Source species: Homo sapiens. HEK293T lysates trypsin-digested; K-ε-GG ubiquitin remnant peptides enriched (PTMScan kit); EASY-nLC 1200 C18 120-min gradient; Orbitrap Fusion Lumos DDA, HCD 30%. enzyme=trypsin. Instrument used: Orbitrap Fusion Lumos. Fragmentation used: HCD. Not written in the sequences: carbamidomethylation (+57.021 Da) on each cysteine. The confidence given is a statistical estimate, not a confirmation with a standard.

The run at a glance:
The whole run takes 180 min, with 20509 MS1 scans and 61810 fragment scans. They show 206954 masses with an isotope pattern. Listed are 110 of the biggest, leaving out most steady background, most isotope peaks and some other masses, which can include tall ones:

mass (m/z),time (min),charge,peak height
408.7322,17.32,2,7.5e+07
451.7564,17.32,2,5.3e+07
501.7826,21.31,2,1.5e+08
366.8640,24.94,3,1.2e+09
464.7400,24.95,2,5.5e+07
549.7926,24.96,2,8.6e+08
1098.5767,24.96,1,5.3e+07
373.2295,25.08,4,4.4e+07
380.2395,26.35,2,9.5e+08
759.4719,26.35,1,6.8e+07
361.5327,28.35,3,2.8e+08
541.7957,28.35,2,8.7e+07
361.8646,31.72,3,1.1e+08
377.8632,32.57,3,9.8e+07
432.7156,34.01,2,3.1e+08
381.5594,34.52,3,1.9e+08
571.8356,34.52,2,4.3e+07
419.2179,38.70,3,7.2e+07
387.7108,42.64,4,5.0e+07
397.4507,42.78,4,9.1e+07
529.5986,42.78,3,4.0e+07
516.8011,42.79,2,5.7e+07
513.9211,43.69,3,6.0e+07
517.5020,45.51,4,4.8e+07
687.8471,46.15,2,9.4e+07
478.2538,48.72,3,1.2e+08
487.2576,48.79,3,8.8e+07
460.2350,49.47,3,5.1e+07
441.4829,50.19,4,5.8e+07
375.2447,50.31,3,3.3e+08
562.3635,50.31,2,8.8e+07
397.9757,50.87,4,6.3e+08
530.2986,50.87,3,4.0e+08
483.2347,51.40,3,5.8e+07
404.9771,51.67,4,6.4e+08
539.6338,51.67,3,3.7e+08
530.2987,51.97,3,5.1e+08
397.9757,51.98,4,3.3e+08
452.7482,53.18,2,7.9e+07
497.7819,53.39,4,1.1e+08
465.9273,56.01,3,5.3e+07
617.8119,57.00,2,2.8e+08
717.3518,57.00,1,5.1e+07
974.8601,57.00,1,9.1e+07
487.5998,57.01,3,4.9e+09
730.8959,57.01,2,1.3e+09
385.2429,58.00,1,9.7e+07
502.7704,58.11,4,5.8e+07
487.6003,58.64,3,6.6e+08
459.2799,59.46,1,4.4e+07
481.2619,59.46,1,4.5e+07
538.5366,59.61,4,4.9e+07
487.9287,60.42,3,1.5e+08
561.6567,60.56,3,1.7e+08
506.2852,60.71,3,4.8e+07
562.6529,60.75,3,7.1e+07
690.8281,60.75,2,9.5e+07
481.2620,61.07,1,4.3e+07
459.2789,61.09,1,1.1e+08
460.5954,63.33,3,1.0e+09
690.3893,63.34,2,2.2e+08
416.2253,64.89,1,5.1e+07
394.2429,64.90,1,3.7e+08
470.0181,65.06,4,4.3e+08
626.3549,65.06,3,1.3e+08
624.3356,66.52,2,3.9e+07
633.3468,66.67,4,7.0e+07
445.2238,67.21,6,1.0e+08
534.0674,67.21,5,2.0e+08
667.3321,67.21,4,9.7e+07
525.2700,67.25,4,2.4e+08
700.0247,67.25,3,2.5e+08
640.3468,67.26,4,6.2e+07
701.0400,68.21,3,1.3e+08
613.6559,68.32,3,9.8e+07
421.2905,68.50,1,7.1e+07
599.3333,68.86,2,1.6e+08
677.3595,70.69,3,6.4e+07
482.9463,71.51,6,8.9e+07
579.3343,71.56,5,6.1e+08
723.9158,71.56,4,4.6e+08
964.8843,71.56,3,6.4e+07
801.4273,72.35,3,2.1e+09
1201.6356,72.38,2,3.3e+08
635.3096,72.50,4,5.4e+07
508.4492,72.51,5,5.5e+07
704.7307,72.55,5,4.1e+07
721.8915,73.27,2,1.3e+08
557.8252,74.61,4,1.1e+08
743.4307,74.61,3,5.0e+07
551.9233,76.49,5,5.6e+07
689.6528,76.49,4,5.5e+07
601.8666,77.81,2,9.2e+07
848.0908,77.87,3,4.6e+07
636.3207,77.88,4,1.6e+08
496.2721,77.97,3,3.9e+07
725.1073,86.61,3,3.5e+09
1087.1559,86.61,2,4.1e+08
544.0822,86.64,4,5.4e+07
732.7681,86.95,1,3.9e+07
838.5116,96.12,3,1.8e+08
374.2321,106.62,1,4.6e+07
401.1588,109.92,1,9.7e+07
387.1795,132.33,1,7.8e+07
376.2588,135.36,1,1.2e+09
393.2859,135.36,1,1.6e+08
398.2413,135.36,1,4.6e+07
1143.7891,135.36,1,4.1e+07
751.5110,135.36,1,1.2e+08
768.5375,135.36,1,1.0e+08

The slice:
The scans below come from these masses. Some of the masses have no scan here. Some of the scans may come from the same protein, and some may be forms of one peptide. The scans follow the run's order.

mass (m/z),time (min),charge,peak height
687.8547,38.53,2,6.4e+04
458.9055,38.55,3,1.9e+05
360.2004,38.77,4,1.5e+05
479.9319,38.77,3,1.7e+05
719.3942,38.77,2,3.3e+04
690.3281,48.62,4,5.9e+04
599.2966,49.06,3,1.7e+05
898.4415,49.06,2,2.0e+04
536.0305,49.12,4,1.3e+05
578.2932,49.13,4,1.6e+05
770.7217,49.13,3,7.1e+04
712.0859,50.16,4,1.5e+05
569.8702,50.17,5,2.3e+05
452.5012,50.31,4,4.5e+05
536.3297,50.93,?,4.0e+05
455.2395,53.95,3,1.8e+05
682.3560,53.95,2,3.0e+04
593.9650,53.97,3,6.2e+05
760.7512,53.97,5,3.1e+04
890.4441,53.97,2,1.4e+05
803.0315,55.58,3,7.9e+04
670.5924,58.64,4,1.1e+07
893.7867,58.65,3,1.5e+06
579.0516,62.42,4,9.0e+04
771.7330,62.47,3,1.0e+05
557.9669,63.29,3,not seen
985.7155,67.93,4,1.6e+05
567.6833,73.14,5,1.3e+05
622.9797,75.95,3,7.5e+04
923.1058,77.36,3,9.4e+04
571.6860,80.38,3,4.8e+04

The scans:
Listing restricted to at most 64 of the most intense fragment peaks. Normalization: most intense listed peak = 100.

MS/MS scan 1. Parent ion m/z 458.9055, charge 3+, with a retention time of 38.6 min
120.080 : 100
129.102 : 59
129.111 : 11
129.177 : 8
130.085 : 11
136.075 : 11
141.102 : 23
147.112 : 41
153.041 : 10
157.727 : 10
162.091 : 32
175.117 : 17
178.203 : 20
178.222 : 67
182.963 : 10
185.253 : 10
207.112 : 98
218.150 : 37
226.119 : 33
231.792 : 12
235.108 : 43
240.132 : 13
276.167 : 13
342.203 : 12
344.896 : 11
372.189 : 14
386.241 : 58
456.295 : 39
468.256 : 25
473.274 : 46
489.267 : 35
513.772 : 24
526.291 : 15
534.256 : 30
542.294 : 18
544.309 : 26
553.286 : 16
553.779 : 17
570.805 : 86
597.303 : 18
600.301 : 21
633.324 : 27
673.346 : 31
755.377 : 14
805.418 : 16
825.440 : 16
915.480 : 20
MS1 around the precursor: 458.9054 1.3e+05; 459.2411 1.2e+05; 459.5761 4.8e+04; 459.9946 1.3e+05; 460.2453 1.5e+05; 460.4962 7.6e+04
Fragment assignments: 120.080 (imm(F)) | 129.102 (y1-H2O) | 130.085 (y1-NH3) | 147.112 (y1) | 207.112 (a2) | 218.150 (y2) | 226.119 (int PQ) | 235.108 (b2) | 240.132 (int PAA) | 372.189 (int K(+114.04)E) | 386.241 (y4) | 468.256 (int PQK(+114.04)) | 473.274 (y5) | 526.291 (y6-H2O) | 544.309 (y6) | 570.805 (y10²⁺) | 597.303 (int PQK(+114.04)E) | 673.346 (y7) | 915.480 (y8)
Possible sequences:
1. FSPQK(+114.04)EASPAAK - 99%
From: E3 ubiquitin-protein ligase RAD18 (RAD18, Q9NS91)

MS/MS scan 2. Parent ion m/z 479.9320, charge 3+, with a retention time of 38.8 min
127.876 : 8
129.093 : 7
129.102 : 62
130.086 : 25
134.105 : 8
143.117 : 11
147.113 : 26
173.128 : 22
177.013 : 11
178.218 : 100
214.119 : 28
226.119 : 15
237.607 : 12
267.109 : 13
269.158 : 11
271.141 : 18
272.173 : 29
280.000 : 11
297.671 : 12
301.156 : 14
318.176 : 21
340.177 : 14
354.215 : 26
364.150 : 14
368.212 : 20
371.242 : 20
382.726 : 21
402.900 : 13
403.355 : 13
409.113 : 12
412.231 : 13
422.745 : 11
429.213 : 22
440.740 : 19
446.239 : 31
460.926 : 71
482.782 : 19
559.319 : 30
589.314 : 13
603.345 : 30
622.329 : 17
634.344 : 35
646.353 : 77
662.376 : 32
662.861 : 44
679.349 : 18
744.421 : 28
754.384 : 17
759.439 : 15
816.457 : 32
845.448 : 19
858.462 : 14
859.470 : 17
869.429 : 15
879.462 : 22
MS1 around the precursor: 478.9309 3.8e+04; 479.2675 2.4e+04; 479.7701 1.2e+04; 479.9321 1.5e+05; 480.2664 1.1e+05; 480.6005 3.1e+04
Fragment assignments: 129.102 (y1-H2O) | 130.086 (y1-NH3) | 147.113 (y1) | 301.156 (y3-NH3) | 318.176 (y3) | 340.177 (b5²⁺) | 429.213 (y4-NH3) | 446.239 (y4) | 559.319 (y5) | 589.314 (b10²⁺) | 622.329 (b4) | 646.353 (y6) | 662.861 (y11²⁺) | 679.349 (b5) | 759.439 (y7) | 816.457 (y8) | 879.462 (b7)
Possible sequences:
1. LK(+114.04)EHGLSIQGNK - 99%
From: E3 ubiquitin-protein ligase RAD18 (RAD18, Q9NS91)

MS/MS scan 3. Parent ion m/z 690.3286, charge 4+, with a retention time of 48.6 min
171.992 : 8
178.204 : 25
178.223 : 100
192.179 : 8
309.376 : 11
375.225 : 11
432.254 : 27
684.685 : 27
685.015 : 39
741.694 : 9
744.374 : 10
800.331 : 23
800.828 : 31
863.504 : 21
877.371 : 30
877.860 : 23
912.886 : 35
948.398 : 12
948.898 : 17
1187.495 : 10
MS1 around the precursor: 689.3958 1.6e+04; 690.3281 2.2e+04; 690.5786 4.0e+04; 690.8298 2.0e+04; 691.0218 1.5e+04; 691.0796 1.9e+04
Fragment assignments: 432.254 (y6²⁺) | 685.015 (y18³⁺) | 800.331 (b13²⁺) | 800.828 (b13²⁺ isotope) | 863.504 (y6) | 877.371 (b15²⁺) | 912.886 (b16²⁺) | 948.398 (b17²⁺) | 948.898 (b17²⁺ isotope) | 1187.495 (b9)
Possible sequences:
1. YCRPESQEHPEADPGAAPYLK(+114.04)TK - 80%
2. YCRPESQEHPEADPGAAPYLKTK(+114.04) - 10%
From: a variant or close relative of Signal transducer and activator of transcription 3 (STAT3, P40763)

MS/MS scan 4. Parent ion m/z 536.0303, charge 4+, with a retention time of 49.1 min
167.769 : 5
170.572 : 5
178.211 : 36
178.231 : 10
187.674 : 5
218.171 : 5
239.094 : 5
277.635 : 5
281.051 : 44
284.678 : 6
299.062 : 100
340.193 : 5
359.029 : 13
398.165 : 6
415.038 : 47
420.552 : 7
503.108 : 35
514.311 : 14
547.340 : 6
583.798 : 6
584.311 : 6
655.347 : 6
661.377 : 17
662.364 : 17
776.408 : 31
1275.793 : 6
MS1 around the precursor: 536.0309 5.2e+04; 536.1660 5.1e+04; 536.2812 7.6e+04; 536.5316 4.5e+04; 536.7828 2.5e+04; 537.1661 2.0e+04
Fragment assignments: 514.311 (y3) | 661.377 (y4) | 776.408 (y5)
Possible sequences:
1. GKKPIEDPANDTVDFPK(+114.04)R - 60%
From: Catenin delta-1 (CTNND1, O60716), if the peptide is right

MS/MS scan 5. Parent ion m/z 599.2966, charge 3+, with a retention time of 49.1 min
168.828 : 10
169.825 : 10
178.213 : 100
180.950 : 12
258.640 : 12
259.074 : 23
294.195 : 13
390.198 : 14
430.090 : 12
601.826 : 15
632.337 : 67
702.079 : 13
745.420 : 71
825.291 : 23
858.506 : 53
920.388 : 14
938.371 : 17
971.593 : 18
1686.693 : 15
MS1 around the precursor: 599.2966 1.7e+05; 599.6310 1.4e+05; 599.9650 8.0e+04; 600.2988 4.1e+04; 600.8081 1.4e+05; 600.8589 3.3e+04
Fragment assignments: 259.074 (b2-H2O) | 390.198 (y3) | 632.337 (y4) | 745.420 (y5) | 825.291 (b8) | 858.506 (y6) | 938.371 (b9) | 971.593 (y7)
Possible sequences:
1. EM(+15.99)SGSTSELLIK(+114.04)ENK - 90%
From: E3 ubiquitin-protein ligase RAD18 (RAD18, Q9NS91)

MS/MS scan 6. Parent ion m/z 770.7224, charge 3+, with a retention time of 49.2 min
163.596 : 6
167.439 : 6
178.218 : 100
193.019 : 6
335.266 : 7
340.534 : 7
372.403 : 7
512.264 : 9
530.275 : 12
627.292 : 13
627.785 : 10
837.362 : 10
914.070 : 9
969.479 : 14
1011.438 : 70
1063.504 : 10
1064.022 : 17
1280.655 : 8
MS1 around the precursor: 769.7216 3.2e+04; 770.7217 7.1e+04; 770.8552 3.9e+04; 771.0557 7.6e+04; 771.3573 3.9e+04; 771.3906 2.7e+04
Fragment assignments: 837.362 (y7) | 969.479 (y16²⁺) | 1063.504 (y18²⁺)
Possible sequences:
1. IAGMSQK(+114.04)TVTITKEDESTEK - 30%
2. IAGMSQKTVTITK(+114.04)EDESTEK - 25%
From: E3 ubiquitin-protein ligase RAD18 (RAD18, Q9NS91), if the peptide is right

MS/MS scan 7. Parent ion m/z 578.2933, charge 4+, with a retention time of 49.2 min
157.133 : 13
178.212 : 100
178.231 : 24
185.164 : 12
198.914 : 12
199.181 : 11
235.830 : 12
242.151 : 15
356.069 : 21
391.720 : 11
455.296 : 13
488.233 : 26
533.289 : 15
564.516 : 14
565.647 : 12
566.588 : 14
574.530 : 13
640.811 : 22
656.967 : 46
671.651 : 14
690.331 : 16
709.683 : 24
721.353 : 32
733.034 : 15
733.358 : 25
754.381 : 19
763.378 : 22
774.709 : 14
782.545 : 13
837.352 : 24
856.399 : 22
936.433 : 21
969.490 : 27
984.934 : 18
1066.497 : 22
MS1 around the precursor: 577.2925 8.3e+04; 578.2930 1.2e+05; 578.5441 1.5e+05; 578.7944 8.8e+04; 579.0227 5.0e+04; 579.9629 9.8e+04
Fragment assignments: 157.133 (a2) | 242.151 (b3) | 640.811 (y11²⁺) | 733.034 (y19³⁺) | 837.352 (y7) | 969.490 (y16²⁺) | 1066.497 (y9)
Possible sequences:
1. IAGMSQK(+114.04)TVTITKEDESTEK - 85%
From: E3 ubiquitin-protein ligase RAD18 (RAD18, Q9NS91)

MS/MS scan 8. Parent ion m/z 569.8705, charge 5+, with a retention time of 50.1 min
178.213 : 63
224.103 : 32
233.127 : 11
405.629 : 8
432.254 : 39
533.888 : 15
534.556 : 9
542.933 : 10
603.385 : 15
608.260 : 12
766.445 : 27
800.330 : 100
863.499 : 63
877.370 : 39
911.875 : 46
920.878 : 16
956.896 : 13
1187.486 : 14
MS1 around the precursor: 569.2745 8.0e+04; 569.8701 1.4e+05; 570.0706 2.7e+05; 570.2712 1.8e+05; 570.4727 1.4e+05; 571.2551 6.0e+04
Fragment assignments: 432.254 (y6²⁺) | 533.888 (b13³⁺) | 603.385 (y4) | 766.445 (y5) | 800.330 (b13²⁺) | 863.499 (y6) | 877.370 (b15²⁺) | 911.875 (b16-H2O²⁺) | 920.878 (b16²⁺) | 1187.486 (b9)
Possible sequences:
1. YCRPESQEHPEADPGSAAPYLK(+114.04)TK - 85%
From: Signal transducer and activator of transcription 3 (STAT3, P40763)

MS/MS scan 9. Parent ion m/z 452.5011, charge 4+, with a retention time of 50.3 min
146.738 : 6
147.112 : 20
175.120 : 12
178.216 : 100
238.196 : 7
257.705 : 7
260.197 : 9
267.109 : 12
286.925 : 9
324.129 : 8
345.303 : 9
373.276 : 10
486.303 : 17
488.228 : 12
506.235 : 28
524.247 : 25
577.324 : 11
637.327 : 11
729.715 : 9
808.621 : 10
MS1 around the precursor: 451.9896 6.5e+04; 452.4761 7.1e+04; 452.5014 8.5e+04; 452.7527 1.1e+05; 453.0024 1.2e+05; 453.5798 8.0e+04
Fragment assignments: 147.112 (y1) | 260.197 (y2) | 267.109 (b2) | 324.129 (b3) | 373.276 (y3) | 506.235 (b5-H2O) | 524.247 (b5) | 577.324 (y9-NH3²⁺) | 637.327 (b6)
Possible sequences:
1. EHGLSIQGNK(+114.04)QQLIK - 99%
From: E3 ubiquitin-protein ligase RAD18 (RAD18, Q9NS91)

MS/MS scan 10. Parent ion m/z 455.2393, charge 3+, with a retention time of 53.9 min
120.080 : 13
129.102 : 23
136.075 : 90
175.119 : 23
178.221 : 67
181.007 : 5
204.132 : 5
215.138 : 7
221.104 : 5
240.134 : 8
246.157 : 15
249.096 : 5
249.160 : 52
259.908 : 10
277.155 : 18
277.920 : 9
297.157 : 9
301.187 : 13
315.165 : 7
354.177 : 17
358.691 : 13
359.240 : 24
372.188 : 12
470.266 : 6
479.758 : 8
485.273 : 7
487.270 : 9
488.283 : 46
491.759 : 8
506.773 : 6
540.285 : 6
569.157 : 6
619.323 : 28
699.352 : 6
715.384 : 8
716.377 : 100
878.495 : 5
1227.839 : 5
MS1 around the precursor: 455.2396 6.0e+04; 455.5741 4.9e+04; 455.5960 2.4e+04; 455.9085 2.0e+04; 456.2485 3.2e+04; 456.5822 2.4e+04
Fragment assignments: 136.075 (imm(Y)) | 175.119 (y1) | 246.157 (y2) | 249.160 (a2) | 277.155 (b2) | 354.177 (int EK(+114.04)-H2O) | 358.691 (y6²⁺) | 359.240 (y3) | 372.188 (int EK(+114.04)) | 470.266 (y4-H2O) | 479.758 (y7²⁺) | 485.273 (int LEK(+114.04)) | 488.283 (y4) | 619.323 (y5) | 699.352 (y6-NH3) | 716.377 (y6)
Possible sequences:
1. YLEK(+114.04)PMEIAR - 99%
From: Signal transducer and activator of transcription 3 (STAT3, P40763)

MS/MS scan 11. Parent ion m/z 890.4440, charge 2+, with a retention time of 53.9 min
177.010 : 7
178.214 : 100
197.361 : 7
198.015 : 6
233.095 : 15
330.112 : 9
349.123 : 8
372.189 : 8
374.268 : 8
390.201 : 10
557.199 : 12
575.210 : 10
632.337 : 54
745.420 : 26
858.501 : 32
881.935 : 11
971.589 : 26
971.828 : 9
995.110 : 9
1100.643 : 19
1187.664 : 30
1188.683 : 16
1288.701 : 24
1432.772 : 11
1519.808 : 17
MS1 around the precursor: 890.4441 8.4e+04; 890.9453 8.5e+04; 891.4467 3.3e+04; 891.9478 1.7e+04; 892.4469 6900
Relative to scan 5, this peptide measures about 15.99 Da lighter. Shared peaks include scan 5's y3, y4, y5, y6 and y7.
Fragment assignments: 233.095 (a2) | 330.112 (b3-H2O) | 372.189 (y3-H2O) | 390.201 (y3) | 575.210 (b6-H2O) | 632.337 (y4) | 745.420 (y5) | 858.501 (y6) | 881.935 (parent-NH3²⁺) | 971.589 (y7) | 1100.643 (y8) | 1187.664 (y9) | 1288.701 (y10) | 1432.772 (y12) | 1519.808 (y13)
Possible sequences:
1. EMSGSTSELLIK(+114.04)ENK - 99%
From: E3 ubiquitin-protein ligase RAD18 (RAD18, Q9NS91)

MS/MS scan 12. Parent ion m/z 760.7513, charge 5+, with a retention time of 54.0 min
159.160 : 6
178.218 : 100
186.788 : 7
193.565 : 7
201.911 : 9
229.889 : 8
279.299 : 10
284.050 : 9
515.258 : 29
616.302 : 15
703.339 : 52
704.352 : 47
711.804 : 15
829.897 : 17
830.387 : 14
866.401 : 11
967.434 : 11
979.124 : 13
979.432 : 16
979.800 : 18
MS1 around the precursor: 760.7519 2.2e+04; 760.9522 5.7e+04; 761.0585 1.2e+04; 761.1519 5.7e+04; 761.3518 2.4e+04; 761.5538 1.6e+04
Fragment assignments: 515.258 (y4) | 616.302 (y5) | 703.339 (y6) | 829.897 (b14²⁺) | 866.401 (y7) | 967.434 (b17²⁺)
Possible sequences:
1. SDKKPDREEIQMSNMGSNTK(+114.04)SLDNNYSTPNER - 35%
2. SDK(+114.04)KPDREEIQMSNMGSNTKSLDNNYSTPNER - 15%
3. SDKK(+114.04)PDREEIQMSNMGSNTKSLDNNYSTPNER - 10%
From: Catenin delta-1 (CTNND1, O60716), if the peptide is right

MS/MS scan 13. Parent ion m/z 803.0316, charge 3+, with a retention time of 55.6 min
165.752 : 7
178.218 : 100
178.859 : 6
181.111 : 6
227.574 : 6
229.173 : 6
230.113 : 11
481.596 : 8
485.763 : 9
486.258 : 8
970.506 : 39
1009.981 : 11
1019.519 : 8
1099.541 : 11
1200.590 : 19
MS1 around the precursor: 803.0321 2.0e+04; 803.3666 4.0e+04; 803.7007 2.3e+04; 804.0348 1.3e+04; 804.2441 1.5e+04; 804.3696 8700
Fragment assignments: 230.113 (b2) | 485.763 (y7²⁺) | 970.506 (y7) | 1099.541 (y8) | 1200.590 (y9)
Possible sequences:
1. TQCPTCCVTVTEPDLK(+114.04)NNR - 60%
From: E3 ubiquitin-protein ligase RAD18 (RAD18, Q9NS91), if the peptide is right

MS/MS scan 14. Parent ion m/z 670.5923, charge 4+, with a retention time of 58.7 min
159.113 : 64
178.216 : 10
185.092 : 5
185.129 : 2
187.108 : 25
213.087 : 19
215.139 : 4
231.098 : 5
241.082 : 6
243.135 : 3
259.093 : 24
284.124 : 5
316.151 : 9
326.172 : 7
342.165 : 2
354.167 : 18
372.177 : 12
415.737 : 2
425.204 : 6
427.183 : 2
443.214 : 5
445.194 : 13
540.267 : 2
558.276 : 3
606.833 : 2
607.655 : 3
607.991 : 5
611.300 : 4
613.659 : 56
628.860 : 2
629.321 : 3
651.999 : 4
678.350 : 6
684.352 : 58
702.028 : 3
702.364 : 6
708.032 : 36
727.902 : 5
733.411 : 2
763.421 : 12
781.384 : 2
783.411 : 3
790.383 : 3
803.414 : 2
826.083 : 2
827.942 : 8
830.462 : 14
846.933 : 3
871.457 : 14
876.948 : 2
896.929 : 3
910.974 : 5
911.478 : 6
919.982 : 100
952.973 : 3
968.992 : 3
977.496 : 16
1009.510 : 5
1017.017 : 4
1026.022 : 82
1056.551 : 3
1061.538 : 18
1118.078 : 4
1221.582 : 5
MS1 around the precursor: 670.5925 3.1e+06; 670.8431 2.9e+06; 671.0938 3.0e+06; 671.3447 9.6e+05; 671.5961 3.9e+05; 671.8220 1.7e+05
Fragment assignments: 159.113 (a2) | 185.092 (int PS) | 185.129 (int IA) | 187.108 (b2) | 213.087 (int PD) | 215.139 (int TL) | 231.098 (int EE-CO) | 241.082 (int EE-H2O) | 243.135 (int EI) | 259.093 (int EE) | 284.124 (int APD) | 316.151 (b3) | 354.167 (int EEI-H2O) | 372.177 (int EEI) | 415.737 (y8²⁺) | 427.183 (b4-H2O) | 443.214 (int EEIA) | 445.194 (b4) | 540.267 (b5-H2O) | 558.276 (b5) | 606.833 (y11²⁺) | 611.300 (b6-H2O) | 613.659 (y16³⁺) | 629.321 (b6) | 651.999 (y17³⁺) | 684.352 (y18³⁺) | 708.032 (y19³⁺) | 727.902 (y12²⁺) | 733.411 (y7) | 763.421 (y13²⁺) | 783.411 (int PSEAK(+114.04)R) | 827.942 (y14²⁺) | 830.462 (y8) | 871.457 (y15²⁺) | 910.974 (y16-H2O²⁺) | 911.478 (y16-NH3²⁺) | 919.982 (y16²⁺) | 968.992 (y17-NH3²⁺) | 977.496 (y17²⁺) | 1017.017 (y18-H2O²⁺) | 1026.022 (y18²⁺) | 1056.551 (y10) | 1061.538 (y19²⁺) | 1118.078 (y20²⁺)
Possible sequences:
1. SVEEIAPDPSEAK(+114.04)RPEPPSTSTLK - 99%
From: E3 ubiquitin-protein ligase RAD18 (RAD18, Q9NS91)

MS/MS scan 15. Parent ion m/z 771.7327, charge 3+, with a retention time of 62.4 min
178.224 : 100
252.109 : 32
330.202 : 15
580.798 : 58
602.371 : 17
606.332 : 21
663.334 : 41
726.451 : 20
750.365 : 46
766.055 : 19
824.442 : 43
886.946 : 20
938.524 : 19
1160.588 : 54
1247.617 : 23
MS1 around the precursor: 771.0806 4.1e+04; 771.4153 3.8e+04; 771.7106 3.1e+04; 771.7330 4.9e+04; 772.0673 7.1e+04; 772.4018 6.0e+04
Fragment assignments: 252.109 (b2) | 580.798 (y11²⁺) | 606.332 (b5) | 663.334 (y7) | 750.365 (y8) | 766.055 (parent-NH3³⁺) | 824.442 (b7) | 1160.588 (y11) | 1247.617 (y12)
Possible sequences:
1. NHLLQFALESPAK(+114.04)SPASSSSK - 90%
From: E3 ubiquitin-protein ligase RAD18 (RAD18, Q9NS91)

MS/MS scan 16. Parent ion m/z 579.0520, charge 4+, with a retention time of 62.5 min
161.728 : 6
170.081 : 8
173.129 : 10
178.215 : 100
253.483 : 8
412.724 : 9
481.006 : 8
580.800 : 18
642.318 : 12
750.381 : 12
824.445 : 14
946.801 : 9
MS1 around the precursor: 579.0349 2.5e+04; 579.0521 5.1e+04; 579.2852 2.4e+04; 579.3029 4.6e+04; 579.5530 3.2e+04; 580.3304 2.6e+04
Fragment assignments: 412.724 (b7²⁺) | 580.800 (y11²⁺) | 824.445 (b7)
Possible sequences:
1. NHLLQFALESPAK(+114.04)SPASSSSK - 35%
2. NHLLQFALESPAKSPASSSSK(+114.04) - 25%
From: E3 ubiquitin-protein ligase RAD18 (RAD18, Q9NS91), if the peptide is right

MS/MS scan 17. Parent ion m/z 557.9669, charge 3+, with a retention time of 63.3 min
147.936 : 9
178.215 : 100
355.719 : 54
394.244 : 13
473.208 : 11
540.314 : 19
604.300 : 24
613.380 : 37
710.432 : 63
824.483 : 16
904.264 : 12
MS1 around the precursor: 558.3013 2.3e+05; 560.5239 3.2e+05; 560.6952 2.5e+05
Fragment assignments: 355.719 (y5²⁺) | 604.300 (b5) | 613.380 (y4) | 710.432 (y5) | 824.483 (y6)
Possible sequences:
1. IPETYPFNPPK(+114.04)VR - 90%
From: Ubiquitin-conjugating enzyme E2 K (UBE2K, P61086)

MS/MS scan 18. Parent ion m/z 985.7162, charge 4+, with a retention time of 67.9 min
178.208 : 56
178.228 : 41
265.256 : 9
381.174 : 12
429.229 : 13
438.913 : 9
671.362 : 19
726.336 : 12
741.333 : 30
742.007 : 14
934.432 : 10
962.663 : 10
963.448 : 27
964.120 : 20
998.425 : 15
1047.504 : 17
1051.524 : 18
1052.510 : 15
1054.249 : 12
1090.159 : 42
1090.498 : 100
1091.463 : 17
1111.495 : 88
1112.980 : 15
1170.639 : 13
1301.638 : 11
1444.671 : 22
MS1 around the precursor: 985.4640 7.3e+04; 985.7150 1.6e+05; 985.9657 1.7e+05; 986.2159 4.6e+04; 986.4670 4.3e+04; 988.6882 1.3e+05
Fragment assignments: 429.229 (b4) | 671.362 (b6) | 726.336 (y13²⁺) | 741.333 (y20³⁺) | 963.448 (y27³⁺) | 1051.524 (b10) | 1090.159 (y31³⁺) | 1090.498 (y31³⁺ isotope) | 1111.495 (y20²⁺) | 1444.671 (y27²⁺)
Possible sequences:
1. LLDSLEPPGEPGPSTNIPENDTVDGREEK(+114.04)SASDSSGK via the M+1 peak - 55%
From: Protein TFG (TFG, Q92734), if the peptide is right

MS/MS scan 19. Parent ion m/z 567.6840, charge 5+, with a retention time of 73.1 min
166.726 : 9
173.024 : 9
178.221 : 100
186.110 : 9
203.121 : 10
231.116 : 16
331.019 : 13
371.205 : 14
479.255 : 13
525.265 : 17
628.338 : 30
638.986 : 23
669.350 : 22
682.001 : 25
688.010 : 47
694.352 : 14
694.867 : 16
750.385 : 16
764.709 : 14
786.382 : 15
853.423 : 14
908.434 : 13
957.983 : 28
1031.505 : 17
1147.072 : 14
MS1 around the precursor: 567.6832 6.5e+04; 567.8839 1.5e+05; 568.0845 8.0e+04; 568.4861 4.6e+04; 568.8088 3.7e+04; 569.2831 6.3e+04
Fragment assignments: 371.205 (y3) | 525.265 (b5-H2O) | 638.986 (y15³⁺) | 688.010 (y16³⁺) | 764.709 (y18³⁺) | 786.382 (y13²⁺) | 957.983 (y15²⁺) | 1031.505 (y16²⁺)
Possible sequences:
1. LNESVMVFTK(+114.04)DQTEKEIDEIHSK - 55%
2. LNESVMVFTKDQTEK(+114.04)EIDEIHSK - 5%
From: E3 ubiquitin-protein ligase RAD18 (RAD18, Q9NS91), if the peptide is right

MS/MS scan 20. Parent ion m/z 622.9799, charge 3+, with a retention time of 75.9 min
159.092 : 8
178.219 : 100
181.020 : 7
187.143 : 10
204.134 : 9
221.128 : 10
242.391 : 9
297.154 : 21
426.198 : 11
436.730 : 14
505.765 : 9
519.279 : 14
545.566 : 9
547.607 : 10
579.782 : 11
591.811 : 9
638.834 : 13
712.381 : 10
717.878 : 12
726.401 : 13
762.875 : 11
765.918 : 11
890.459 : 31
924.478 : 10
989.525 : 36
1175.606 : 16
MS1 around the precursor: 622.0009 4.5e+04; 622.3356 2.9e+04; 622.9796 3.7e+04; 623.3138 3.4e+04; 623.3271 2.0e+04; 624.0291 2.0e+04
Fragment assignments: 159.092 (imm(W)) | 204.134 (y2) | 426.198 (b5-H2O) | 436.730 (y7-H2O²⁺) | 519.279 (y5) | 579.782 (y9-NH3²⁺) | 638.834 (y10²⁺) | 762.875 (y12²⁺) | 890.459 (y7) | 989.525 (y8) | 1175.606 (y9)
Possible sequences:
1. EGGVTFTWVEK(+114.04)DISGK - 90%
From: Signal transducer and activator of transcription 3 (STAT3, P40763)

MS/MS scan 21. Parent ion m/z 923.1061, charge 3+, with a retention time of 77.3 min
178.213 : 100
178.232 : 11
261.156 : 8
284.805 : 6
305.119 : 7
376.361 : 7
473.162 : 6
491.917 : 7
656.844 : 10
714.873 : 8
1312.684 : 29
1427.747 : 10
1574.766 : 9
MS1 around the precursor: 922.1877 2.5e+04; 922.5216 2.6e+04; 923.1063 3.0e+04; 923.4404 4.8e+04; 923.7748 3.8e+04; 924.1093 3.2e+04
Fragment assignments: 261.156 (y2) | 656.844 (y10²⁺) | 1312.684 (y10) | 1574.766 (y12)
Possible sequences:
1. QSTQVMAASMSAFDPLK(+114.04)NQDEINK - 55%
From: Protein TFG (TFG, Q92734), if the peptide is right

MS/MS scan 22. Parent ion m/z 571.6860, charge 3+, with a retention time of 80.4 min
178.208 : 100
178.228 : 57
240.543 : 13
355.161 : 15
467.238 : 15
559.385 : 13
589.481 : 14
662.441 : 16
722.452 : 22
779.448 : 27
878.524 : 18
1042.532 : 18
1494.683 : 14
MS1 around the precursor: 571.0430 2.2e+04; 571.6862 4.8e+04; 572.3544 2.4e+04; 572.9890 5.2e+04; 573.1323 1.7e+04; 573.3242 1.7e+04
Fragment assignments: 722.452 (b6) | 779.448 (y7) | 878.524 (y8)
Possible sequences:
1. LK(+114.04)GIPVLVGLLDHPK - 60%
From: Catenin delta-1 (CTNND1, O60716), if the peptide is right

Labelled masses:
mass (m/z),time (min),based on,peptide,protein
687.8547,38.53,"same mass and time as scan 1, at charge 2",FSPQK(+114.04)EASPAAK,RAD18
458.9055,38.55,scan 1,FSPQK(+114.04)EASPAAK,RAD18
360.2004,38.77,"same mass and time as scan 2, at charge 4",LK(+114.04)EHGLSIQGNK,RAD18
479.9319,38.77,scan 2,LK(+114.04)EHGLSIQGNK,RAD18
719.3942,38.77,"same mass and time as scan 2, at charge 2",LK(+114.04)EHGLSIQGNK,RAD18
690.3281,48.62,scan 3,YCRPESQEHPEADPGAAPYLK(+114.04)TK (site uncertain),a variant or close relative of STAT3
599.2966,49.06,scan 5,EM(+15.99)SGSTSELLIK(+114.04)ENK,RAD18
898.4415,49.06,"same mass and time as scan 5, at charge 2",EM(+15.99)SGSTSELLIK(+114.04)ENK,RAD18
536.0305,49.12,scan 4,GKKPIEDPANDTVDFPK(+114.04)R (uncertain),"CTNND1, if the peptide is right"
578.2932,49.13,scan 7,IAGMSQK(+114.04)TVTITKEDESTEK,RAD18
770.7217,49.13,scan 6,IAGMSQK(+114.04)TVTITKEDESTEK (only a guess),"RAD18, if the peptide is right"
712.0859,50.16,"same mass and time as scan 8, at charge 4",YCRPESQEHPEADPGSAAPYLK(+114.04)TK,STAT3
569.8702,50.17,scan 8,YCRPESQEHPEADPGSAAPYLK(+114.04)TK,STAT3
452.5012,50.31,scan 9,EHGLSIQGNK(+114.04)QQLIK,RAD18
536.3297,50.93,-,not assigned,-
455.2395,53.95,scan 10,YLEK(+114.04)PMEIAR,STAT3
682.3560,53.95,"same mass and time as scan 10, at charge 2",YLEK(+114.04)PMEIAR,STAT3
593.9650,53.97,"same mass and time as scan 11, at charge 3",EMSGSTSELLIK(+114.04)ENK,RAD18
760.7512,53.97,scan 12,SDKKPDREEIQMSNMGSNTK(+114.04)SLDNNYSTPNER (only a guess),"CTNND1, if the peptide is right"
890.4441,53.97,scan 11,EMSGSTSELLIK(+114.04)ENK,RAD18
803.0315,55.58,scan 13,TQCPTCCVTVTEPDLK(+114.04)NNR (uncertain),"RAD18, if the peptide is right"
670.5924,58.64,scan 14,SVEEIAPDPSEAK(+114.04)RPEPPSTSTLK,RAD18
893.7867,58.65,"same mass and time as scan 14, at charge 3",SVEEIAPDPSEAK(+114.04)RPEPPSTSTLK,RAD18
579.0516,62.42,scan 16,NHLLQFALESPAK(+114.04)SPASSSSK (only a guess),"RAD18, if the peptide is right"
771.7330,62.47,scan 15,NHLLQFALESPAK(+114.04)SPASSSSK,RAD18
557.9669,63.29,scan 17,IPETYPFNPPK(+114.04)VR,UBE2K
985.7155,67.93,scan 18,LLDSLEPPGEPGPSTNIPENDTVDGREEK(+114.04)SASDSSGK via the M+1 peak (uncertain),"TFG, if the peptide is right"
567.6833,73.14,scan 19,LNESVMVFTK(+114.04)DQTEKEIDEIHSK (uncertain),"RAD18, if the peptide is right"
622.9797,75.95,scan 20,EGGVTFTWVEK(+114.04)DISGK,STAT3
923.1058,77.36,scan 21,QSTQVMAASMSAFDPLK(+114.04)NQDEINK (uncertain),"TFG, if the peptide is right"
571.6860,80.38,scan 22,LK(+114.04)GIPVLVGLLDHPK (uncertain),"CTNND1, if the peptide is right"

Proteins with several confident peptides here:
- Scans 1, 2, 5, 7, 9, 11, 14 and 15: 7 peptides of E3 ubiquitin-protein ligase RAD18 (RAD18, Q9NS91). These scans cover residues 90-110, 140-154, 157-168, 174-197, 260-276 and 364-383 of its 495 residues. Scans 6, 13, 16 and 19 may belong here too.
- Scans 3, 8, 10 and 20: 4 peptides of Signal transducer and activator of transcription 3 (STAT3, P40763) or of its close relatives.